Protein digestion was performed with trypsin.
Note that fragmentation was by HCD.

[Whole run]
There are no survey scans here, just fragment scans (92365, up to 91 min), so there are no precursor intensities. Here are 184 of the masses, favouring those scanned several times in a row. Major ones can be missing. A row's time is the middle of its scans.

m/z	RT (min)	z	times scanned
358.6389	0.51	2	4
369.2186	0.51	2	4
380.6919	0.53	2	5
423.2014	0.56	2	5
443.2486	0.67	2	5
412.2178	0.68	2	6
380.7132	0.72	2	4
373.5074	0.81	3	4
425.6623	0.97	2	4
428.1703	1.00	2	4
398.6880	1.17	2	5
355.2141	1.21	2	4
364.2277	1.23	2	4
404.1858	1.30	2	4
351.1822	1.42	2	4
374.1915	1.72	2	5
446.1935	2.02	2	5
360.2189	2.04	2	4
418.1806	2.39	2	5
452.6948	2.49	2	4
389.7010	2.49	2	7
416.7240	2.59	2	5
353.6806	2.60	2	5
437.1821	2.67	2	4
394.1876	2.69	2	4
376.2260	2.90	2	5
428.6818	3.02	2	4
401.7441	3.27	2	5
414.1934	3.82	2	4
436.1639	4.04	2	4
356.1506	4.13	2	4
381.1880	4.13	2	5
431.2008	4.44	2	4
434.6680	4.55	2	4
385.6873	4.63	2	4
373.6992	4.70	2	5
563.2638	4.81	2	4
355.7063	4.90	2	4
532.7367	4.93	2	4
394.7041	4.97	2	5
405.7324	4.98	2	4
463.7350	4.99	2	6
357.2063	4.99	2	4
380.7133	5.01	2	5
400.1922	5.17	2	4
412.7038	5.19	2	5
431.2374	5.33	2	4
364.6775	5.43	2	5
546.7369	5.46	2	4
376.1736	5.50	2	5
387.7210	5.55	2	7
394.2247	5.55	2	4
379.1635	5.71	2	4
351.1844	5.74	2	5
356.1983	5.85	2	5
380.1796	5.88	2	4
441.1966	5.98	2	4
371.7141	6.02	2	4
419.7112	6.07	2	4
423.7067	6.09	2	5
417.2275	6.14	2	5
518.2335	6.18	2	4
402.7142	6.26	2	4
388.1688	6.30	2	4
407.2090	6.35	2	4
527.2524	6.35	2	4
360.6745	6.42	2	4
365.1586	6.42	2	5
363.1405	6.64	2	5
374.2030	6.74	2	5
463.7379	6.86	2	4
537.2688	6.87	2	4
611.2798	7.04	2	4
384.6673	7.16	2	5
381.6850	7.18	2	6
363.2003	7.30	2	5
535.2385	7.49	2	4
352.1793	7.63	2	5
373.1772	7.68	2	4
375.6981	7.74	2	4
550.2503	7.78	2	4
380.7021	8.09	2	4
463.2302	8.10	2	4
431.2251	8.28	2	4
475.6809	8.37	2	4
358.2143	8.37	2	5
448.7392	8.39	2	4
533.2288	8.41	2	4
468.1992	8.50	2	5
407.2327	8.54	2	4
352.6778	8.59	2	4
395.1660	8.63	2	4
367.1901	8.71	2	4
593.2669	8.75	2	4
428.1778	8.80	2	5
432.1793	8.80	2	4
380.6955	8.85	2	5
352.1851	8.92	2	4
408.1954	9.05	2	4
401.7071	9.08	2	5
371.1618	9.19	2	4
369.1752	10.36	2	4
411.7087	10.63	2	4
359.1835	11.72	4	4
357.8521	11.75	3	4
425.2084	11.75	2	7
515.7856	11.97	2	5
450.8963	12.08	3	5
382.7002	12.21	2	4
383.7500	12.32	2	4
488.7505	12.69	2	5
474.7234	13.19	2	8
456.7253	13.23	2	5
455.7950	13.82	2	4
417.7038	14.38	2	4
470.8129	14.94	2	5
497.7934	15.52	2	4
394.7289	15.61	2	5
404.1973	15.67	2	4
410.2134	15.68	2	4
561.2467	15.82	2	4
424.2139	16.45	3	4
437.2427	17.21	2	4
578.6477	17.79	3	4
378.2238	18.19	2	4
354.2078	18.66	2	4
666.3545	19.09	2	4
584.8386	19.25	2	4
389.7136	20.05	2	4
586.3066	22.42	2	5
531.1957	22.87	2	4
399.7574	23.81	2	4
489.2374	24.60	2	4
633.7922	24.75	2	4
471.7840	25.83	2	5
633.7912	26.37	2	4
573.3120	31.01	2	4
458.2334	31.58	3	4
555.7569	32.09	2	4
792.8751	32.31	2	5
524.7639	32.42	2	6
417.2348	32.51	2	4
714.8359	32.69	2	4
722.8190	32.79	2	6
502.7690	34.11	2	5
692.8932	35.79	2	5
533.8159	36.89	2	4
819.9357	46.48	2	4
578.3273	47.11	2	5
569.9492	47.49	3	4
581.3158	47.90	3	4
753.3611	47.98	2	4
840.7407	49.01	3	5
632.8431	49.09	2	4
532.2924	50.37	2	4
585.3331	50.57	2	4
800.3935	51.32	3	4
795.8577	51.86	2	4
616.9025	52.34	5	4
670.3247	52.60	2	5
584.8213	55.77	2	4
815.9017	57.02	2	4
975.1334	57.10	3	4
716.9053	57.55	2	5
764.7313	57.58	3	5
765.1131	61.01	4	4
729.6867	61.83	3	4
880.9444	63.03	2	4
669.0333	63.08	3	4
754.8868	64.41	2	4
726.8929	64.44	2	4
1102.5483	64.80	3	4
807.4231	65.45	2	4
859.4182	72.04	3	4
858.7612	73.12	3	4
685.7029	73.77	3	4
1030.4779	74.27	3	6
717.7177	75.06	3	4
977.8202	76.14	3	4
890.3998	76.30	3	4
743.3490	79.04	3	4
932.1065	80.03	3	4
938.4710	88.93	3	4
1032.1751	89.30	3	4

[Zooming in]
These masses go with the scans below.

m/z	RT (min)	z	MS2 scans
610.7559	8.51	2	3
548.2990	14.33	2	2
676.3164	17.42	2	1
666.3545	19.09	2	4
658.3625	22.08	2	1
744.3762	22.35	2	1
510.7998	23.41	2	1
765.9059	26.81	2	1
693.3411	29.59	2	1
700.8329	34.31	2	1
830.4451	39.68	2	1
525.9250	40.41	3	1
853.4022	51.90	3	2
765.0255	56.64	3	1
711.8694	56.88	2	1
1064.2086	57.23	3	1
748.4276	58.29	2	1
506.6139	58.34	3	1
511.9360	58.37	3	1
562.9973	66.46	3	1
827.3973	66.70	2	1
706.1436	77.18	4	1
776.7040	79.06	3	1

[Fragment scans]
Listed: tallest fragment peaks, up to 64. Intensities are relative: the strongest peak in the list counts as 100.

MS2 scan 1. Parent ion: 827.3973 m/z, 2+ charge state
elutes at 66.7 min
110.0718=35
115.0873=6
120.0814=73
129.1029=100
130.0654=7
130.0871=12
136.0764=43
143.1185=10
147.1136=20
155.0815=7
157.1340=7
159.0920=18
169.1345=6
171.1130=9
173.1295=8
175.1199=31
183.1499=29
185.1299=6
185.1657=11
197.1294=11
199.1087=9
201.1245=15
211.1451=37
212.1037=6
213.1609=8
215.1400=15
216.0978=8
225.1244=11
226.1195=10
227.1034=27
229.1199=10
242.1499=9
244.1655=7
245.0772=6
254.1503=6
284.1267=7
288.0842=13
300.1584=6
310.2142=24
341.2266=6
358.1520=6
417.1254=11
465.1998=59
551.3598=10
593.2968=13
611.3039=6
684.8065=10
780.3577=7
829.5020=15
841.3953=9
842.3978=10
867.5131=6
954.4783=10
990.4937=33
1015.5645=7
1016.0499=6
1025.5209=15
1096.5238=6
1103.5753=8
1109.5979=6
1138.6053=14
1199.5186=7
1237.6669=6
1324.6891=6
Peaks accounted for:
147.1136,y1
611.3039,y5
841.3953,y7
954.4783,y8
1025.5209,y9
1138.6053,y10
1237.6669,y11
288.0842,b3
417.1254,b4
129.1029,y1-H2O
130.0871,y1-NH3
593.2968,y5-H2O
465.1998,internal ESTF
120.0814,immonium F
842.3978,y7 isotope
Ranked matches:
#1 DGDEVLALTESTFEK [99%]

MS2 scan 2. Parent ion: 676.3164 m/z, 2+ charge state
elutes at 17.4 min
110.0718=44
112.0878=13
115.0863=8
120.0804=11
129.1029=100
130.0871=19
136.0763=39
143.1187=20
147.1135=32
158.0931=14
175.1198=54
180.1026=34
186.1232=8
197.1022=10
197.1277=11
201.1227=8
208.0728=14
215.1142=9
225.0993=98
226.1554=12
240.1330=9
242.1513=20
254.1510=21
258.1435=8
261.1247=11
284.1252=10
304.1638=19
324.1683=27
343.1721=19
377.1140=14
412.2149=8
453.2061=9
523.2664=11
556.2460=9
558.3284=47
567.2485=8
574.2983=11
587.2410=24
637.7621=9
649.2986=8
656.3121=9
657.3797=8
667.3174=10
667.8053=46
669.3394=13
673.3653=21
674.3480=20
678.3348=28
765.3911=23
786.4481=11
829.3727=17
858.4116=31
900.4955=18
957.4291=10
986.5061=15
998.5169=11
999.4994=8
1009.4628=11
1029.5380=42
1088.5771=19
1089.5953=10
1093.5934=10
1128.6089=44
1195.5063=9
Peaks accounted for:
175.1198,y1
523.2664,y4
765.3911,y6
1009.4628,y8
343.1721,b3
587.2410,b5
829.3727,b7
957.4291,b8
158.0931,y1-NH3
215.1142,y2-NH3
667.3174,precursor-H2O^2+
667.8053,precursor-NH3^2+
112.0878,immonium R-NH3
136.0763,immonium Y
Ranked matches:
#1 RADEDIEQYGR [99%]

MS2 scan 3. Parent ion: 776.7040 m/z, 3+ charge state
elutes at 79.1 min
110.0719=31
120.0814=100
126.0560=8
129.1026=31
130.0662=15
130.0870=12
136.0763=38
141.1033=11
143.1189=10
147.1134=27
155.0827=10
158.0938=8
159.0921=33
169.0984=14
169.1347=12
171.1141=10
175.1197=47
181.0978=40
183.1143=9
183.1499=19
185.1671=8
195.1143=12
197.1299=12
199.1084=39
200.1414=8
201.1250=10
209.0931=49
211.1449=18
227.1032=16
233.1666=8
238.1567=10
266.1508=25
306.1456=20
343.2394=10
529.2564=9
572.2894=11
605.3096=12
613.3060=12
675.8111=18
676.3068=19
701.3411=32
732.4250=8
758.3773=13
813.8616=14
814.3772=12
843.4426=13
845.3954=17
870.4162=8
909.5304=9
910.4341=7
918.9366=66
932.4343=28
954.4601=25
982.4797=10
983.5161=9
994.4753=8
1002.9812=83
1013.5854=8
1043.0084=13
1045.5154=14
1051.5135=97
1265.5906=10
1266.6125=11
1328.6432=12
Peaks accounted for:
175.1197,y1
572.2894,y4
845.3954,y6
870.4162,y14^2+
918.9366,y15^2+
954.4601,y16^2+
1002.9812,y17^2+
1051.5135,y18^2+
701.3411,y18^3+
227.1032,b2
158.0938,y1-NH3
910.4341,y15-NH3^2+
1043.0084,y18-NH3^2+
209.0931,b2-H2O
306.1456,b3-H2O
994.4753,b9-H2O
199.1084,a2
141.1033,internal PA-CO
169.0984,internal PA
195.1143,internal PP
266.1508,internal PPA
120.0814,immonium F
136.0763,immonium Y
159.0921,immonium W
Ranked matches:
#1 EPPPAPFFEAGELTSWSFYR [90%]

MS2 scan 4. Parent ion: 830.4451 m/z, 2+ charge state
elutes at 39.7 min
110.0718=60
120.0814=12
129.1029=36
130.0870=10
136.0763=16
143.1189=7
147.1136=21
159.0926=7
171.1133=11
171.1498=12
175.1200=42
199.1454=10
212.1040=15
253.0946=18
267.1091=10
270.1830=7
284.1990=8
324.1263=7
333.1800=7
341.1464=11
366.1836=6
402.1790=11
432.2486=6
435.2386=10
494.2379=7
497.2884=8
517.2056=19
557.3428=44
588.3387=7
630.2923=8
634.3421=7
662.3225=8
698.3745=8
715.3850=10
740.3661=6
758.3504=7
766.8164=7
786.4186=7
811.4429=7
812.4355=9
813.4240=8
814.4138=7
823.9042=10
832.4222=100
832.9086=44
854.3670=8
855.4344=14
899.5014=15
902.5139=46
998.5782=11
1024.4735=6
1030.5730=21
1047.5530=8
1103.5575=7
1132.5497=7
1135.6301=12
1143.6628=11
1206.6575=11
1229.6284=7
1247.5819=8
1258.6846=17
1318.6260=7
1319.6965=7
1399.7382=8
Peaks accounted for:
175.1200,y1
557.3428,y5
786.4186,y7
899.5014,y8
998.5782,y9
1135.6301,y10
1206.6575,y11
212.1040,b2
341.1464,b3
662.3225,b6
1103.5575,b10
324.1263,b3-NH3
110.0718,immonium H
Ranked matches:
#1 NPELAHVLNDPATLR [99%]

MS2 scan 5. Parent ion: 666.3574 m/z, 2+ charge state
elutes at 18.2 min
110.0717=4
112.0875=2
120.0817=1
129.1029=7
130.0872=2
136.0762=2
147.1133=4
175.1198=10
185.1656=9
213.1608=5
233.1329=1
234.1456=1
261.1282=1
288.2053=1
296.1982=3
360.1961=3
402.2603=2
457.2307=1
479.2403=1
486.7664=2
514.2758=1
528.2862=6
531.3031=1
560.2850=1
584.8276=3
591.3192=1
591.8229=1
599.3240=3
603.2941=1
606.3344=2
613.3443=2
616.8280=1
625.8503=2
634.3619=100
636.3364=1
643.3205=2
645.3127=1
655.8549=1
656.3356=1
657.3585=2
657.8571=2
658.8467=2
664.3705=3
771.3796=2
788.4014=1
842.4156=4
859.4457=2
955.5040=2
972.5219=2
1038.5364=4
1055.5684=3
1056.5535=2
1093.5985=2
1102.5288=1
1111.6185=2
Peaks accounted for:
175.1198,y1
402.2603,y3
531.3031,y4
788.4014,y6
859.4457,y7
972.5219,y8
486.7664,y8^2+
560.2850,y9^2+
616.8280,y10^2+
213.1608,b2
360.1961,b3
514.2758,y4-NH3
643.3205,y5-NH3
771.3796,y6-NH3
842.4156,y7-NH3
955.5040,y8-NH3
1055.5684,y9-CH4SO
1102.5288,y9-NH3
528.2862,y9-CH4SO^2+
584.8276,y10-CH4SO^2+
296.1982,b3-CH4SO
1093.5985,b10-CH4SO
185.1656,a2
634.3619,precursor-CH4SO^2+
657.3585,precursor-H2O^2+
112.0875,immonium R-NH3
657.8571,precursor-H2O^2+ isotope
Ranked matches:
#1 VIM(ox)LAQEEARR [99%]

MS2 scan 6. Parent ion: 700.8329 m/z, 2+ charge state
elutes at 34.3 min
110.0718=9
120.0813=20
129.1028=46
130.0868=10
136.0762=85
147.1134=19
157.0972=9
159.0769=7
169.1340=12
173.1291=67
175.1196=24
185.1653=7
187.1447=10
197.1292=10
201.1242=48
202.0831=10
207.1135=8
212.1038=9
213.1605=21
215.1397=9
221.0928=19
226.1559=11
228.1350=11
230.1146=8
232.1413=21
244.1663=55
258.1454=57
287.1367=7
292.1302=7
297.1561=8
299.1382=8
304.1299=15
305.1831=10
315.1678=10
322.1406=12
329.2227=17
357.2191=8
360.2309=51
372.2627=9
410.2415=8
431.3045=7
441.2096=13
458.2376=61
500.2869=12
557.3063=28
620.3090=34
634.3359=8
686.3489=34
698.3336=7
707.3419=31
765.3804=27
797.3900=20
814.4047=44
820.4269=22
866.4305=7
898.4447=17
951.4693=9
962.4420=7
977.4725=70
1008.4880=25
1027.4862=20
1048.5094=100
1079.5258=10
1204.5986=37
Peaks accounted for:
147.1134,y1
305.1831,y3
620.3090,y6
707.3419,y7
820.4269,y8
951.4693,y9
1008.4880,y10
1079.5258,y11
221.0928,b2
322.1406,b3
129.1028,y1-H2O
130.0868,y1-NH3
201.1242,y2-NH3
304.1299,b3-H2O
212.1038,internal GTA-H2O
230.1146,internal GTA
287.1367,internal GTAG
136.0762,immonium Y
Ranked matches:
#1 YGTAGMLSPSMSAK [99%]

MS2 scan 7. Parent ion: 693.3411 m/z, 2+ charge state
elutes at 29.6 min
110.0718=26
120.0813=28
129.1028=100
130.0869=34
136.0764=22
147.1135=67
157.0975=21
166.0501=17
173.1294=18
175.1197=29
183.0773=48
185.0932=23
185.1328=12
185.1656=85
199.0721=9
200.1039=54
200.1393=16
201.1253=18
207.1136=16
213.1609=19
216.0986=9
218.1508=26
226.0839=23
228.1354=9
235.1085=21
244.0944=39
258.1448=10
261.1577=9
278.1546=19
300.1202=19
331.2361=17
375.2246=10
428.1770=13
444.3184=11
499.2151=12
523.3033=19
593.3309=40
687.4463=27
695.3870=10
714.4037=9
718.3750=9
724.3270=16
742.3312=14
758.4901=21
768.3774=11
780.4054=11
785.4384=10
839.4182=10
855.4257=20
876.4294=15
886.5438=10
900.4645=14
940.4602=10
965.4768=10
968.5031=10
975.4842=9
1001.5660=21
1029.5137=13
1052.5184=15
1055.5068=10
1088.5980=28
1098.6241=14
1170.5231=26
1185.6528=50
Peaks accounted for:
147.1135,y1
278.1546,y2
714.4037,y6
785.4384,y7
900.4645,y8
1029.5137,y9
244.0944,b2
129.1028,y1-H2O
130.0869,y1-NH3
226.0839,b2-H2O
216.0986,a2
110.0718,immonium H
Ranked matches:
#1 ENLEDAHSLVMK [99%]
Apparently also in the isolation window: AQPSDQAGSVILAK (2+), giving b2 200.1039, y2 218.1508, y3 331.2361, y4 444.3184, b5 499.2151, y7 687.4463, y9 886.5438, y10 1001.5660, y11 1088.5980, y12 1185.6528

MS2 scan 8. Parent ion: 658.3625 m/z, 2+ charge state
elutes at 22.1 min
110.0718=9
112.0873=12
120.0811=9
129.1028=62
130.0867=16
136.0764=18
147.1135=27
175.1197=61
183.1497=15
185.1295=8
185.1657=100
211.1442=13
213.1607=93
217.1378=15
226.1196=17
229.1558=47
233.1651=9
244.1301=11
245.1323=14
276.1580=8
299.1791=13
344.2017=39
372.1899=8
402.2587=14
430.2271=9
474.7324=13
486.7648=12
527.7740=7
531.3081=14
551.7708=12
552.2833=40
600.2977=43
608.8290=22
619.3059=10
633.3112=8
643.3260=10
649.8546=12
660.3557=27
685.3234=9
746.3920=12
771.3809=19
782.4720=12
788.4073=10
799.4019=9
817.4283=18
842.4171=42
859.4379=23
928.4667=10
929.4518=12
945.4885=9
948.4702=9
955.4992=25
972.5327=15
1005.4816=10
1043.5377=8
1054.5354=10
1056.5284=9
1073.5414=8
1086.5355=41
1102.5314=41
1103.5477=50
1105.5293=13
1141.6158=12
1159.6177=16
Relative to scan 5, this peptide measures about 15.99 Da lighter. The peaks in common include that scan's b2, y1, y3, y4, y6, y7, y8 and y8^2+. Moved by the same mass, divided by the ion's charge: that scan's b3 to 344.2017, y9^2+ to 552.2833, y10^2+ to 608.8290.
Peaks accounted for:
175.1197,y1
402.2587,y3
531.3081,y4
788.4073,y6
859.4379,y7
430.2271,y7^2+
972.5327,y8
486.7648,y8^2+
1103.5477,y9
552.2833,y9^2+
608.8290,y10^2+
213.1607,b2
344.2017,b3
1141.6158,b10
643.3260,y5-NH3
771.3809,y6-NH3
842.4171,y7-NH3
955.4992,y8-NH3
1086.5355,y9-NH3
185.1657,a2
649.8546,precursor-NH3^2+
185.1295,internal LA
217.1378,internal IM-CO
245.1323,internal IM
112.0873,immonium R-NH3
Ranked matches:
#1 VIMLAQEEARR [99%]
Apparently also in the isolation window: DKQQALDELEK (2+), giving y1 147.1135, b2 244.1301, y2 276.1580, b3 372.1899, y5 633.3112, y6 746.3920, b7 799.4019, y7 817.4283, y8 945.4885

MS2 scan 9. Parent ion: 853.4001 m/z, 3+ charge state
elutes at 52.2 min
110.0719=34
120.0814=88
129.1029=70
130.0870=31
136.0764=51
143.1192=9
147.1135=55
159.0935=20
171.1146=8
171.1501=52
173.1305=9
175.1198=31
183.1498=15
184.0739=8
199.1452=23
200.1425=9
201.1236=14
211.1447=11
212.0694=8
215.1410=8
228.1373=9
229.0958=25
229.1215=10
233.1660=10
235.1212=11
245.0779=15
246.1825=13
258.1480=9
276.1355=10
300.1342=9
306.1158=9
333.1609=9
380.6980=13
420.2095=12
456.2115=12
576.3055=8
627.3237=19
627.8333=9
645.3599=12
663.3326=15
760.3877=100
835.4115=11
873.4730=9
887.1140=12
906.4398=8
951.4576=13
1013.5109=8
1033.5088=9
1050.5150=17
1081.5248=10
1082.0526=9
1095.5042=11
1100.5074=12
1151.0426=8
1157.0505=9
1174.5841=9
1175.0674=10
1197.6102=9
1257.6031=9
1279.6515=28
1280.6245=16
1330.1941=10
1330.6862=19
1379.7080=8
Peaks accounted for:
147.1135,y1
420.2095,y4
576.3055,y6
760.3877,y8
380.6980,y8^2+
873.4730,y9
229.0958,b2
300.1342,b3
951.4576,b9
1050.5150,b10
1197.6102,b11
129.1029,y1-H2O
130.0870,y1-NH3
1100.5074,y11-NH3
1157.0505,y22-NH3^2+
212.0694,b2-NH3
1033.5088,b10-NH3
228.1373,internal AGV
276.1355,internal AGF
456.2115,internal P(ox)AGVD
110.0719,immonium H
120.0814,immonium F
Ranked matches:
#1 NNAGFPHNVVFDEDEIP(ox)AGVDASK [25%]

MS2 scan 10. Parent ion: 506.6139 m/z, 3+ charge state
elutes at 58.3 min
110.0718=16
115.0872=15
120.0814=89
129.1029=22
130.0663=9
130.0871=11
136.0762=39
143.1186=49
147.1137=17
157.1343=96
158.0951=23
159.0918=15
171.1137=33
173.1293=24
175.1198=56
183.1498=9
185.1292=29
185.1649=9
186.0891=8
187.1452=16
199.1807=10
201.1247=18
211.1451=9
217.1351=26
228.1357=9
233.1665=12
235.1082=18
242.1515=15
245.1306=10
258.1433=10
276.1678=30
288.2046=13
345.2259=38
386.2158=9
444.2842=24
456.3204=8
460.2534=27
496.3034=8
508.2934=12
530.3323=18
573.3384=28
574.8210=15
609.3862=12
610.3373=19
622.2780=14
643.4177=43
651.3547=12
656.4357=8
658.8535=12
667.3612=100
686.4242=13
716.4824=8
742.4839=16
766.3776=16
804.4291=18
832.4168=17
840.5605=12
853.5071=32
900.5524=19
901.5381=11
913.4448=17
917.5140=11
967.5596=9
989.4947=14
Peaks accounted for:
175.1198,y1
345.2259,y3
460.2534,y4
573.3384,y5
686.4242,y6
574.8210,y10^2+
610.3373,y11^2+
667.3612,y12^2+
185.1292,b2
622.2780,b6
832.4168,b8
158.0951,y1-NH3
658.8535,y12-NH3^2+
157.1343,a2
804.4291,a8
Ranked matches:
#1 AINATEPLLLDAVR and a sodium ion in place of a proton (+21.982 Da), position not fixed by the fragments [90%]

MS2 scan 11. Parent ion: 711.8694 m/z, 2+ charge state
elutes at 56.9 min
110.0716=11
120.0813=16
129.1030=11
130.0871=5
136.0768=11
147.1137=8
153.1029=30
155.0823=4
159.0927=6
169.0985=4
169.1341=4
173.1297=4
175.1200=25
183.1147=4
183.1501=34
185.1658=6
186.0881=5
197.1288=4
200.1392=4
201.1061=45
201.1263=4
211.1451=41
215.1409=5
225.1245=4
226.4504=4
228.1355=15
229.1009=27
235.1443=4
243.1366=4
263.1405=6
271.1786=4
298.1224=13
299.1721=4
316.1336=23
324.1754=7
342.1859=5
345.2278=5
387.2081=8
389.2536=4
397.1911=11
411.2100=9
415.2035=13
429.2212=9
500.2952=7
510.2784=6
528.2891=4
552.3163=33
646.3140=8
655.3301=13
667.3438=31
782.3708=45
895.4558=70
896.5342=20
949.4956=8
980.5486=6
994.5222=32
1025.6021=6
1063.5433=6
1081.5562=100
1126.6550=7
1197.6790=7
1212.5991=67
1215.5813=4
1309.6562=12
Peaks accounted for:
175.1200,y1
389.2536,y3
552.3163,y4
667.3438,y5
782.3708,y6
895.4558,y7
994.5222,y8
1081.5562,y9
1212.5991,y10
1309.6562,y11
655.3301,y11^2+
211.1451,b2
342.1859,b3
429.2212,b4
528.2891,b5
271.1786,y2-NH3
1063.5433,y9-H2O
324.1754,b3-H2O
411.2100,b4-H2O
510.2784,b5-H2O
183.1501,a2
500.2952,a5
197.1288,internal TI-H2O
201.1061,internal PM-CO
215.1409,internal TI
229.1009,internal PM
298.1224,internal PMS-H2O
316.1336,internal PMS
415.2035,internal PMSV
136.0768,immonium Y
Ranked matches:
#1 LPMSVIDDYTIR [99%]

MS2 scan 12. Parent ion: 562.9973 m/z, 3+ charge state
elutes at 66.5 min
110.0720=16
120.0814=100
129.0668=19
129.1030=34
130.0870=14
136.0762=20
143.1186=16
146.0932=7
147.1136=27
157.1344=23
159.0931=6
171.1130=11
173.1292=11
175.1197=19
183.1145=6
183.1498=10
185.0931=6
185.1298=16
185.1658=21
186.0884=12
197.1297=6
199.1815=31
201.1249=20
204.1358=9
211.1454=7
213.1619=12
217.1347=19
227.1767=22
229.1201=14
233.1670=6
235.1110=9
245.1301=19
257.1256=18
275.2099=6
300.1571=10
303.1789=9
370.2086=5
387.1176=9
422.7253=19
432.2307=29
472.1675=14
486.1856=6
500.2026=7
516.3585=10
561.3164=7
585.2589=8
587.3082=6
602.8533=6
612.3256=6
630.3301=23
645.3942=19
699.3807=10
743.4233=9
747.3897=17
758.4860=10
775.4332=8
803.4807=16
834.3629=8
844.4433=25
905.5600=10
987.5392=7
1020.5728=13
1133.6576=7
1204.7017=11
Peaks accounted for:
147.1136,y1
275.2099,y2
516.3585,y5
645.3942,y6
758.4860,y7
905.5600,y8
1020.5728,y9
1133.6576,y10
1204.7017,y11
602.8533,y11^2+
129.0668,b2
257.1256,b3
370.2086,b4
129.1030,y1-H2O
130.0870,y1-NH3
300.1571,internal ALD
120.0814,immonium F
Ranked matches:
#1 AGQLIALDFIEGAIKK [99%]

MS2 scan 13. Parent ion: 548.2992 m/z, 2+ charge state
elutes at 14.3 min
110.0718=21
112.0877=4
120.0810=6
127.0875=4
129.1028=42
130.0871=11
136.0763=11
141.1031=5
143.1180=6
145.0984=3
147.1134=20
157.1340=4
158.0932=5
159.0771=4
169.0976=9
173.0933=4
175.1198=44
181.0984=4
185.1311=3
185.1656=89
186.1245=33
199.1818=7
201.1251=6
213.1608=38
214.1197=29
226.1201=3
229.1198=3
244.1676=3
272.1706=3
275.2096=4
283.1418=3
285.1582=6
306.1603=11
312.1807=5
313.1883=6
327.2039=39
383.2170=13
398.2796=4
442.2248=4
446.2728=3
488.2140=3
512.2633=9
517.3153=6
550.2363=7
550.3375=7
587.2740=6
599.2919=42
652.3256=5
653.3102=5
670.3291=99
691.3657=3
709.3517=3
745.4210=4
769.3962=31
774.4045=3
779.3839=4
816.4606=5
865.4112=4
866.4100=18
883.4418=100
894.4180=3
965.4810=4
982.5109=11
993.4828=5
Peaks accounted for:
175.1198,y1
312.1807,y2
383.2170,y3
512.2633,y4
599.2919,y5
670.3291,y6
769.3962,y7
883.4418,y8
442.2248,y8^2+
982.5109,y9
213.1608,b2
327.2039,b3
158.0932,y1-NH3
652.3256,y6-H2O
866.4100,y8-NH3
965.4810,y9-NH3
185.1656,a2
159.0771,internal AS
186.1245,internal VN-CO
214.1197,internal VN
285.1582,internal NVA
313.1883,internal VNV
110.0718,immonium H
112.0877,immonium R-NH3
Ranked matches:
#1 IVNVASEAHR [99%]

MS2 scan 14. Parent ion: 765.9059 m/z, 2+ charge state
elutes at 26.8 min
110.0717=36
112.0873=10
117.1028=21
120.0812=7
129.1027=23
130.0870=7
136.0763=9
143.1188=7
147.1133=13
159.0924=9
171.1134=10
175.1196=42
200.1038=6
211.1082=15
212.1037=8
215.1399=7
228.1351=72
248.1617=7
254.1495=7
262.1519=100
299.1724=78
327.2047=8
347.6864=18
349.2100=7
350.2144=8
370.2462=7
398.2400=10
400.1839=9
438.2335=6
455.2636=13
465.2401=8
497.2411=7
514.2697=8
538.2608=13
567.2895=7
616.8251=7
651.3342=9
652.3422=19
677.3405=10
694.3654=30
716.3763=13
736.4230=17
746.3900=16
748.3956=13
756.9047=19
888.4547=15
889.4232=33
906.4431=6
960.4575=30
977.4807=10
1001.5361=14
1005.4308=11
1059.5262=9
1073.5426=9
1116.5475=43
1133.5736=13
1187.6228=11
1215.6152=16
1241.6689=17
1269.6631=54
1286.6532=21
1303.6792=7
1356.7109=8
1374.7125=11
Peaks accounted for:
175.1196,y1
262.1519,y2
538.2608,y4
694.3654,y5
906.4431,y7
977.4807,y8
1133.5736,y10
567.2895,y10^2+
616.8251,y11^2+
1303.6792,y12
652.3422,y12^2+
716.3763,y13^2+
228.1351,b2
299.1724,b3
398.2400,b4
455.2636,b5
1269.6631,b12
677.3405,y5-NH3
889.4232,y7-NH3
960.4575,y8-NH3
1059.5262,y9-NH3
1116.5475,y10-NH3
1215.6152,y11-NH3
1286.6532,y12-NH3
211.1082,b2-NH3
438.2335,b5-NH3
370.2462,a4
1241.6689,a12
756.9047,precursor-H2O^2+
143.1188,internal AV-CO
171.1134,internal AV
200.1038,internal QA
327.2047,internal AVGV
112.0873,immonium R-NH3
120.0812,immonium F
Ranked matches:
#1 VQAVGVAPDRFESR [99%]

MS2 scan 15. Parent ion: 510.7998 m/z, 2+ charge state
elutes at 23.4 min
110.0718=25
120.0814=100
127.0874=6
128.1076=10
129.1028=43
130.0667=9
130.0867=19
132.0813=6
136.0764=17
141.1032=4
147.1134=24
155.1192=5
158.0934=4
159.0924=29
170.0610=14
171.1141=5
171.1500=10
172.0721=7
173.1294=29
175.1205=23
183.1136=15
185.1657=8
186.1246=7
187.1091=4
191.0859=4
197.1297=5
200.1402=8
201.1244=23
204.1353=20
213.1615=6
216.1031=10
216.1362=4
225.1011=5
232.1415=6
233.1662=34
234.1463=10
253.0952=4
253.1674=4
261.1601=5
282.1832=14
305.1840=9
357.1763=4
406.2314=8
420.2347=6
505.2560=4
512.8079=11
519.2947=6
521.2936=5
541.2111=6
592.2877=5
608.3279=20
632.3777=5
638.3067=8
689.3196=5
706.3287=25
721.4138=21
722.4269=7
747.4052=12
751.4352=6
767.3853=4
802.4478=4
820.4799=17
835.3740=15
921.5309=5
Peaks accounted for:
147.1134,y1
234.1463,y2
521.2936,y5
608.3279,y6
721.4138,y7
820.4799,y8
921.5309,y9
201.1244,b2
129.1028,y1-H2O
130.0867,y1-NH3
216.1362,y2-H2O
183.1136,b2-H2O
282.1832,b3-H2O
173.1294,a2
Ranked matches:
#1 VTVISTSVSK [99%]
Apparently also in the isolation window: WENSSWGR (2+), giving y1 175.1205, y2 232.1415, y4 505.2560, y5 592.2877, y6 706.3287, y7 835.3740

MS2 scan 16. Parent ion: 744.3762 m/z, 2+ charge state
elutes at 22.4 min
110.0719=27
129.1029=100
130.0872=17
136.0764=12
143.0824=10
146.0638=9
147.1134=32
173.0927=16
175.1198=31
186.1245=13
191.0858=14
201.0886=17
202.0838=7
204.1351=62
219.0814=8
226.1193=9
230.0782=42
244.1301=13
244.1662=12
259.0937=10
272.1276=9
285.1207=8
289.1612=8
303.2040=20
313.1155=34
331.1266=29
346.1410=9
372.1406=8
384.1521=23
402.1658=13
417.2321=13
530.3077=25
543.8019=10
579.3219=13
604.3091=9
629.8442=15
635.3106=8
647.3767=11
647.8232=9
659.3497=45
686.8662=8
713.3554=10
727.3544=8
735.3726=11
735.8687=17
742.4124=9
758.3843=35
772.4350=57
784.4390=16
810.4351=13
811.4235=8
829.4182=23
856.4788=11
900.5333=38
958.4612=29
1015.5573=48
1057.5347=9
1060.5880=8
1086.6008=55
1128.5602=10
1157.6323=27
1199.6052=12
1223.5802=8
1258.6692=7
Peaks accounted for:
175.1198,y1
289.1612,y2
530.3077,y4
659.3497,y5
772.4350,y6
900.5333,y7
1015.5573,y8
1086.6008,y9
543.8019,y9^2+
1157.6323,y10
579.3219,y10^2+
629.8442,y11^2+
686.8662,y12^2+
230.0782,b2
331.1266,b3
402.1658,b4
958.4612,b9
1199.6052,b11
313.1155,b3-H2O
384.1521,b4-H2O
202.0838,a2
735.3726,precursor-H2O^2+
735.8687,precursor-NH3^2+
143.0824,internal AA
173.0927,internal TA
244.1301,internal DK
Ranked matches:
#1 DNTAADKLEIQNR [99%]

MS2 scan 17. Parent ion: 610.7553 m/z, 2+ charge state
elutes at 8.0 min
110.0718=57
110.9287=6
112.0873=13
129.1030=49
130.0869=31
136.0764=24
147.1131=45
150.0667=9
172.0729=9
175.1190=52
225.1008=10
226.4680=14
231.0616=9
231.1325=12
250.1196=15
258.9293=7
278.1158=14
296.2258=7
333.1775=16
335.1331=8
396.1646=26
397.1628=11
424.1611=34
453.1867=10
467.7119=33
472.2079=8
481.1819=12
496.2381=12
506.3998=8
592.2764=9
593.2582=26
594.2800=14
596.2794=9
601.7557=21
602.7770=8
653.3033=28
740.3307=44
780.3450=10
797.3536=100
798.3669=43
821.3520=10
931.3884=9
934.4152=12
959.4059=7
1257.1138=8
Peaks accounted for:
175.1190,y1
596.2794,y6
653.3033,y7
740.3307,y8
797.3536,y9
934.4152,y10
467.7119,y10^2+
172.0729,b3
424.1611,b5
481.1819,b6
396.1646,a5
453.1867,a6
601.7557,precursor-H2O^2+
278.1158,internal GGY
110.0718,immonium H
112.0873,immonium R-NH3
136.0764,immonium Y
Ranked matches:
#1 GGGDHGSGGGGYSR [99%]

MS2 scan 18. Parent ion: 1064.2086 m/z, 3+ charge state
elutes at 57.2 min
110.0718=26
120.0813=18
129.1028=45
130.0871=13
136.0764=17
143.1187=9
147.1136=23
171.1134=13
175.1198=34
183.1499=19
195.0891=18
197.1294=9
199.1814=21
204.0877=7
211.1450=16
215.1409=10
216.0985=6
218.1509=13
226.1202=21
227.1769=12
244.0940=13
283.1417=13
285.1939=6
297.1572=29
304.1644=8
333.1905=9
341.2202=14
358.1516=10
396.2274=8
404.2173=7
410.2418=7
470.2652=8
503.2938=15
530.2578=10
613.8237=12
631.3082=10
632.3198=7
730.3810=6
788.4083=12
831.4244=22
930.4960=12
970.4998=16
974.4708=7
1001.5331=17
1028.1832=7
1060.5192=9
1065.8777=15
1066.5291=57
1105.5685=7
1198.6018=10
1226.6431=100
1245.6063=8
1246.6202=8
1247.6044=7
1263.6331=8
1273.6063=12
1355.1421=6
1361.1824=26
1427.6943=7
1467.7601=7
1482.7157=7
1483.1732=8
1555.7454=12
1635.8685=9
Peaks accounted for:
175.1198,y1
304.1644,y2
530.2578,y4
631.3082,y5
730.3810,y6
831.4244,y7
930.4960,y8
1001.5331,y9
1226.6431,y11
613.8237,y11^2+
1105.5685,y22^2+
1198.6018,y24^2+
1361.1824,y27^2+
1482.7157,y29^2+
227.1769,b2
341.2202,b3
470.2652,b4
199.1814,a2
244.0940,internal GEG
297.1572,internal PQA
396.2274,internal PQAV
410.2418,internal AIPQ
Ranked matches:
#1 LINEPVEGEGNALGQMAGAIPQAVTVTPEER [99%]

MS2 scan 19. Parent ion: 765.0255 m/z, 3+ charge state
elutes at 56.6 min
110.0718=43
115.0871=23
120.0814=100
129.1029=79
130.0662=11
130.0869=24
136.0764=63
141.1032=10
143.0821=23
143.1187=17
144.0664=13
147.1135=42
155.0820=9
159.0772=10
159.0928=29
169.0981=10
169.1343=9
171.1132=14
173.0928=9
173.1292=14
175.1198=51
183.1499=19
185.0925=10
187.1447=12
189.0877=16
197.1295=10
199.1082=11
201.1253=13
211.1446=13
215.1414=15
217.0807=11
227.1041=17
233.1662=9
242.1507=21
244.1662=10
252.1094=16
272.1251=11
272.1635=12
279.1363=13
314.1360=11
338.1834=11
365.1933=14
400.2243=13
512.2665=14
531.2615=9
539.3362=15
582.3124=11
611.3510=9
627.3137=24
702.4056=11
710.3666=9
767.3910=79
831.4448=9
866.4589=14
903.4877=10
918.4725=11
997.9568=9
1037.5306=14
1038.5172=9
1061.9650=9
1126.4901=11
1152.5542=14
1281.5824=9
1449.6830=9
Peaks accounted for:
175.1198,y1
338.1834,y2
582.3124,y4
710.3666,y5
767.3910,y6
866.4589,y7
1037.5306,y9
1152.5542,y10
1281.5824,y11
1449.6830,y13
159.0772,b2
272.1635,b3
400.2243,b4
531.2615,b5
244.1662,a3
314.1360,internal PES
136.0764,immonium Y
Ranked matches:
#1 SAIQMPESPAEDGNVGQMLYR [99%]

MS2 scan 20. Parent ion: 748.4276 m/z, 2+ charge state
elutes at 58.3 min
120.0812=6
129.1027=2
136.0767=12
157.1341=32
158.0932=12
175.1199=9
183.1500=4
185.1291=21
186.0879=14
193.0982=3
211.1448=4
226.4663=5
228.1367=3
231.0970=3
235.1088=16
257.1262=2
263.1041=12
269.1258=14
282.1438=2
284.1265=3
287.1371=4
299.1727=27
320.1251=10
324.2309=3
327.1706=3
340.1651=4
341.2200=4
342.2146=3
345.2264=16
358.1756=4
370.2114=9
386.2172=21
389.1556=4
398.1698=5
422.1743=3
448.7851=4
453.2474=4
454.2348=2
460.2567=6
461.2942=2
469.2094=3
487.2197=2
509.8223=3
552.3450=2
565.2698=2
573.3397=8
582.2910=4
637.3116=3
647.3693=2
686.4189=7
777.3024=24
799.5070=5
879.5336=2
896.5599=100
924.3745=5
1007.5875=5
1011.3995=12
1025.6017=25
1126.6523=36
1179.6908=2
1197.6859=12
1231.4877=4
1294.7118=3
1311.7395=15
Against scan 10, this peptide measures about 21.98 Da lighter. The peaks in common include scan 10's b2, y1, y3, y4, y5 and y6.
Peaks accounted for:
175.1199,y1
345.2264,y3
460.2567,y4
573.3397,y5
686.4189,y6
799.5070,y7
896.5599,y8
448.7851,y8^2+
1025.6017,y9
1126.6523,y10
1197.6859,y11
1311.7395,y12
185.1291,b2
299.1727,b3
370.2114,b4
158.0932,y1-NH3
879.5336,y8-NH3
1007.5875,y9-H2O
1179.6908,y11-H2O
1294.7118,y12-NH3
647.3693,y12-H2O^2+
282.1438,b3-NH3
453.2474,b5-H2O
454.2348,b5-NH3
582.2910,b6-H2O
157.1341,a2
342.2146,a4
183.1500,internal PL-CO
186.0879,internal NA
211.1448,internal PL
228.1367,internal IN
231.0970,internal TE
269.1258,internal NAT-H2O
287.1371,internal NAT
324.2309,internal PLL
552.3450,internal PLLLD
Ranked matches:
#1 AINATEPLLLDAVR [99%]

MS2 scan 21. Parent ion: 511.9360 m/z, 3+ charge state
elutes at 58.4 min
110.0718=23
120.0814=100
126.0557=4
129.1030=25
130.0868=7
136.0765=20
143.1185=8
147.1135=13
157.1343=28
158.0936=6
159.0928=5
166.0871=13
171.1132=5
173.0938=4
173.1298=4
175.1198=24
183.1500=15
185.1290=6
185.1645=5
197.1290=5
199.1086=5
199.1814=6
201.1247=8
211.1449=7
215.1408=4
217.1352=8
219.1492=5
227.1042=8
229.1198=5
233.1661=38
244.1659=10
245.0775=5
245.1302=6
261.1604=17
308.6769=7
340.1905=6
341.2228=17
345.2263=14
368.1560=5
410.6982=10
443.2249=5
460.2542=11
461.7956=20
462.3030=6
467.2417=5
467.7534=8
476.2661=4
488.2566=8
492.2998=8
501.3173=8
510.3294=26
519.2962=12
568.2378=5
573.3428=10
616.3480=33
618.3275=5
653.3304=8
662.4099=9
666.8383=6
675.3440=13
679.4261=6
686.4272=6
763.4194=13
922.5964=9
Against scan 20, this peptide measures about 37.95 Da heavier. The peaks in common include that scan's b2, y1, y3, y4, y5 and y6.
Peaks accounted for:
175.1198,y1
345.2263,y3
460.2542,y4
573.3428,y5
686.4272,y6
618.3275,y11^2+
675.3440,y12^2+
488.2566,y13^3+
185.1290,b2
158.0936,y1-NH3
443.2249,y4-NH3
666.8383,y12-NH3^2+
157.1343,a2
Ranked matches:
#1 AINATEPLLLDAVR with a calcium ion in place of two protons (+37.947 Da) (unlocalised) [90%]

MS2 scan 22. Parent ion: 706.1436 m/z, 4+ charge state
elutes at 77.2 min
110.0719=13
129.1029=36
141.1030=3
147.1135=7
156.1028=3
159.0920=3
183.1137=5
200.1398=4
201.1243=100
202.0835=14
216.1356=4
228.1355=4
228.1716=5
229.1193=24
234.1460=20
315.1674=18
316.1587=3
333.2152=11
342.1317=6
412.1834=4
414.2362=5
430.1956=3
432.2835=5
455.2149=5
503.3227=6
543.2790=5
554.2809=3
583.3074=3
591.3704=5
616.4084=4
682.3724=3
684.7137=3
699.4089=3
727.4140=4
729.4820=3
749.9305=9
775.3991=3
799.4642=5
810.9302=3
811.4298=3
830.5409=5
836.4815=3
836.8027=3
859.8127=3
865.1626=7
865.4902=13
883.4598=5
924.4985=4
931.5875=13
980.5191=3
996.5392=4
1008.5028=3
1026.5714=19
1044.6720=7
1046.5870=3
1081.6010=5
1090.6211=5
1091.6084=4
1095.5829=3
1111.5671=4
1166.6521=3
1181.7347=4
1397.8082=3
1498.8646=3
Peaks accounted for:
147.1135,y1
234.1460,y2
333.2152,y3
432.2835,y4
503.3227,y5
616.4084,y6
729.4820,y7
830.5409,y8
931.5875,y9
1044.6720,y10
1181.7347,y11
591.3704,y11^2+
1397.8082,y13
699.4089,y13^2+
1498.8646,y14
749.9305,y14^2+
799.4642,y15^2+
1026.5714,y19^2+
684.7137,y19^3+
1090.6211,y20^2+
727.4140,y20^3+
865.1626,y24^3+
229.1193,b2
430.1956,b4
543.2790,b5
996.5392,b9
1111.5671,b10
129.1029,y1-H2O
216.1356,y2-H2O
1081.6010,y20-H2O^2+
412.1834,b4-H2O
201.1243,a2
200.1398,internal NL-CO
202.0835,internal SN
228.1355,internal NL
228.1716,internal VK
315.1674,internal LSN
342.1317,internal PED
414.2362,internal SNLV
455.2149,internal PEDI
554.2809,internal PEDIV
110.0719,immonium H
865.4902,y24^3+ isotope
Ranked matches:
#1 DLSNLVKPEDIVTSEHLTTLLAVVSK [99%]

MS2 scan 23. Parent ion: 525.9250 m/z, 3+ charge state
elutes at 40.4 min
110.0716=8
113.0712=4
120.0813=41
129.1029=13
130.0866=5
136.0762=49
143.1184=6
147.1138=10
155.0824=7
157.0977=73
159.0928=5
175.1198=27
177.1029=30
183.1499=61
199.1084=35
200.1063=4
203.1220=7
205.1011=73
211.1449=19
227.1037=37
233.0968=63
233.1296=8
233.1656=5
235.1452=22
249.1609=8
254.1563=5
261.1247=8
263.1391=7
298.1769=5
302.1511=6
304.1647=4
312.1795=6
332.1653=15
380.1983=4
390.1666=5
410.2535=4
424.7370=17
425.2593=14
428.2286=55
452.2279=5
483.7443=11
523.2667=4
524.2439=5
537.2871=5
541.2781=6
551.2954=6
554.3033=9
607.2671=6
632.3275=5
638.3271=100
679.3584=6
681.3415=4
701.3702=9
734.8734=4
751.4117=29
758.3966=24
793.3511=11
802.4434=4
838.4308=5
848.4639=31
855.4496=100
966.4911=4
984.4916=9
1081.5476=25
Peaks accounted for:
175.1198,y1
312.1795,y2
425.2593,y3
554.3033,y4
701.3702,y5
758.3966,y6
855.4496,y7
428.2286,y7^2+
984.4916,y8
1081.5476,y9
541.2781,y9^2+
233.0968,b2
332.1653,b3
838.4308,y7-NH3
966.4911,y8-H2O
483.7443,y8-H2O^2+
205.1011,a2
155.0824,internal PG
199.1084,internal PE-CO
227.1037,internal PE
233.1296,internal YP-CO
235.1452,internal VY-CO
261.1247,internal YP
263.1391,internal VY
302.1511,internal PGF
390.1666,internal YPE
681.3415,internal PGFELH
110.0716,immonium H
120.0813,immonium F
136.0762,immonium Y
Ranked matches:
#1 TMVYPEPGFELHR [99%]

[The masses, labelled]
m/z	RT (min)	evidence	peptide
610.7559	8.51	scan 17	GGGDHGSGGGGYSR
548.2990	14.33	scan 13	IVNVASEAHR
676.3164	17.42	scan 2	RADEDIEQYGR
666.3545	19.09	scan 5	VIM(ox)LAQEEARR
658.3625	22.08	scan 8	VIMLAQEEARR
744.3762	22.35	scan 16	DNTAADKLEIQNR
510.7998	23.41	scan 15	VTVISTSVSK
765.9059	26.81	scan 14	VQAVGVAPDRFESR
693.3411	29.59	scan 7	ENLEDAHSLVMK
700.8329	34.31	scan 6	YGTAGMLSPSMSAK
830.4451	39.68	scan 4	NPELAHVLNDPATLR
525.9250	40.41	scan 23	TMVYPEPGFELHR
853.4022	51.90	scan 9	NNAGFPHNVVFDEDEIP(ox)AGVDASK (only a guess)
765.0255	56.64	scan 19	SAIQMPESPAEDGNVGQMLYR
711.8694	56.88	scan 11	LPMSVIDDYTIR
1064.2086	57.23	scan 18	LINEPVEGEGNALGQMAGAIPQAVTVTPEER
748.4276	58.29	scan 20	AINATEPLLLDAVR
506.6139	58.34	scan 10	AINATEPLLLDAVR + a sodium ion in place of a proton (+21.982 Da) (site open)
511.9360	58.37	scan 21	AINATEPLLLDAVR + a calcium ion in place of two protons (+37.947 Da) (site open)
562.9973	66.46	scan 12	AGQLIALDFIEGAIKK
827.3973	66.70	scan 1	DGDEVLALTESTFEK
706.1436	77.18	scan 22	DLSNLVKPEDIVTSEHLTTLLAVVSK
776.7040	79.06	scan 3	EPPPAPFFEAGELTSWSFYR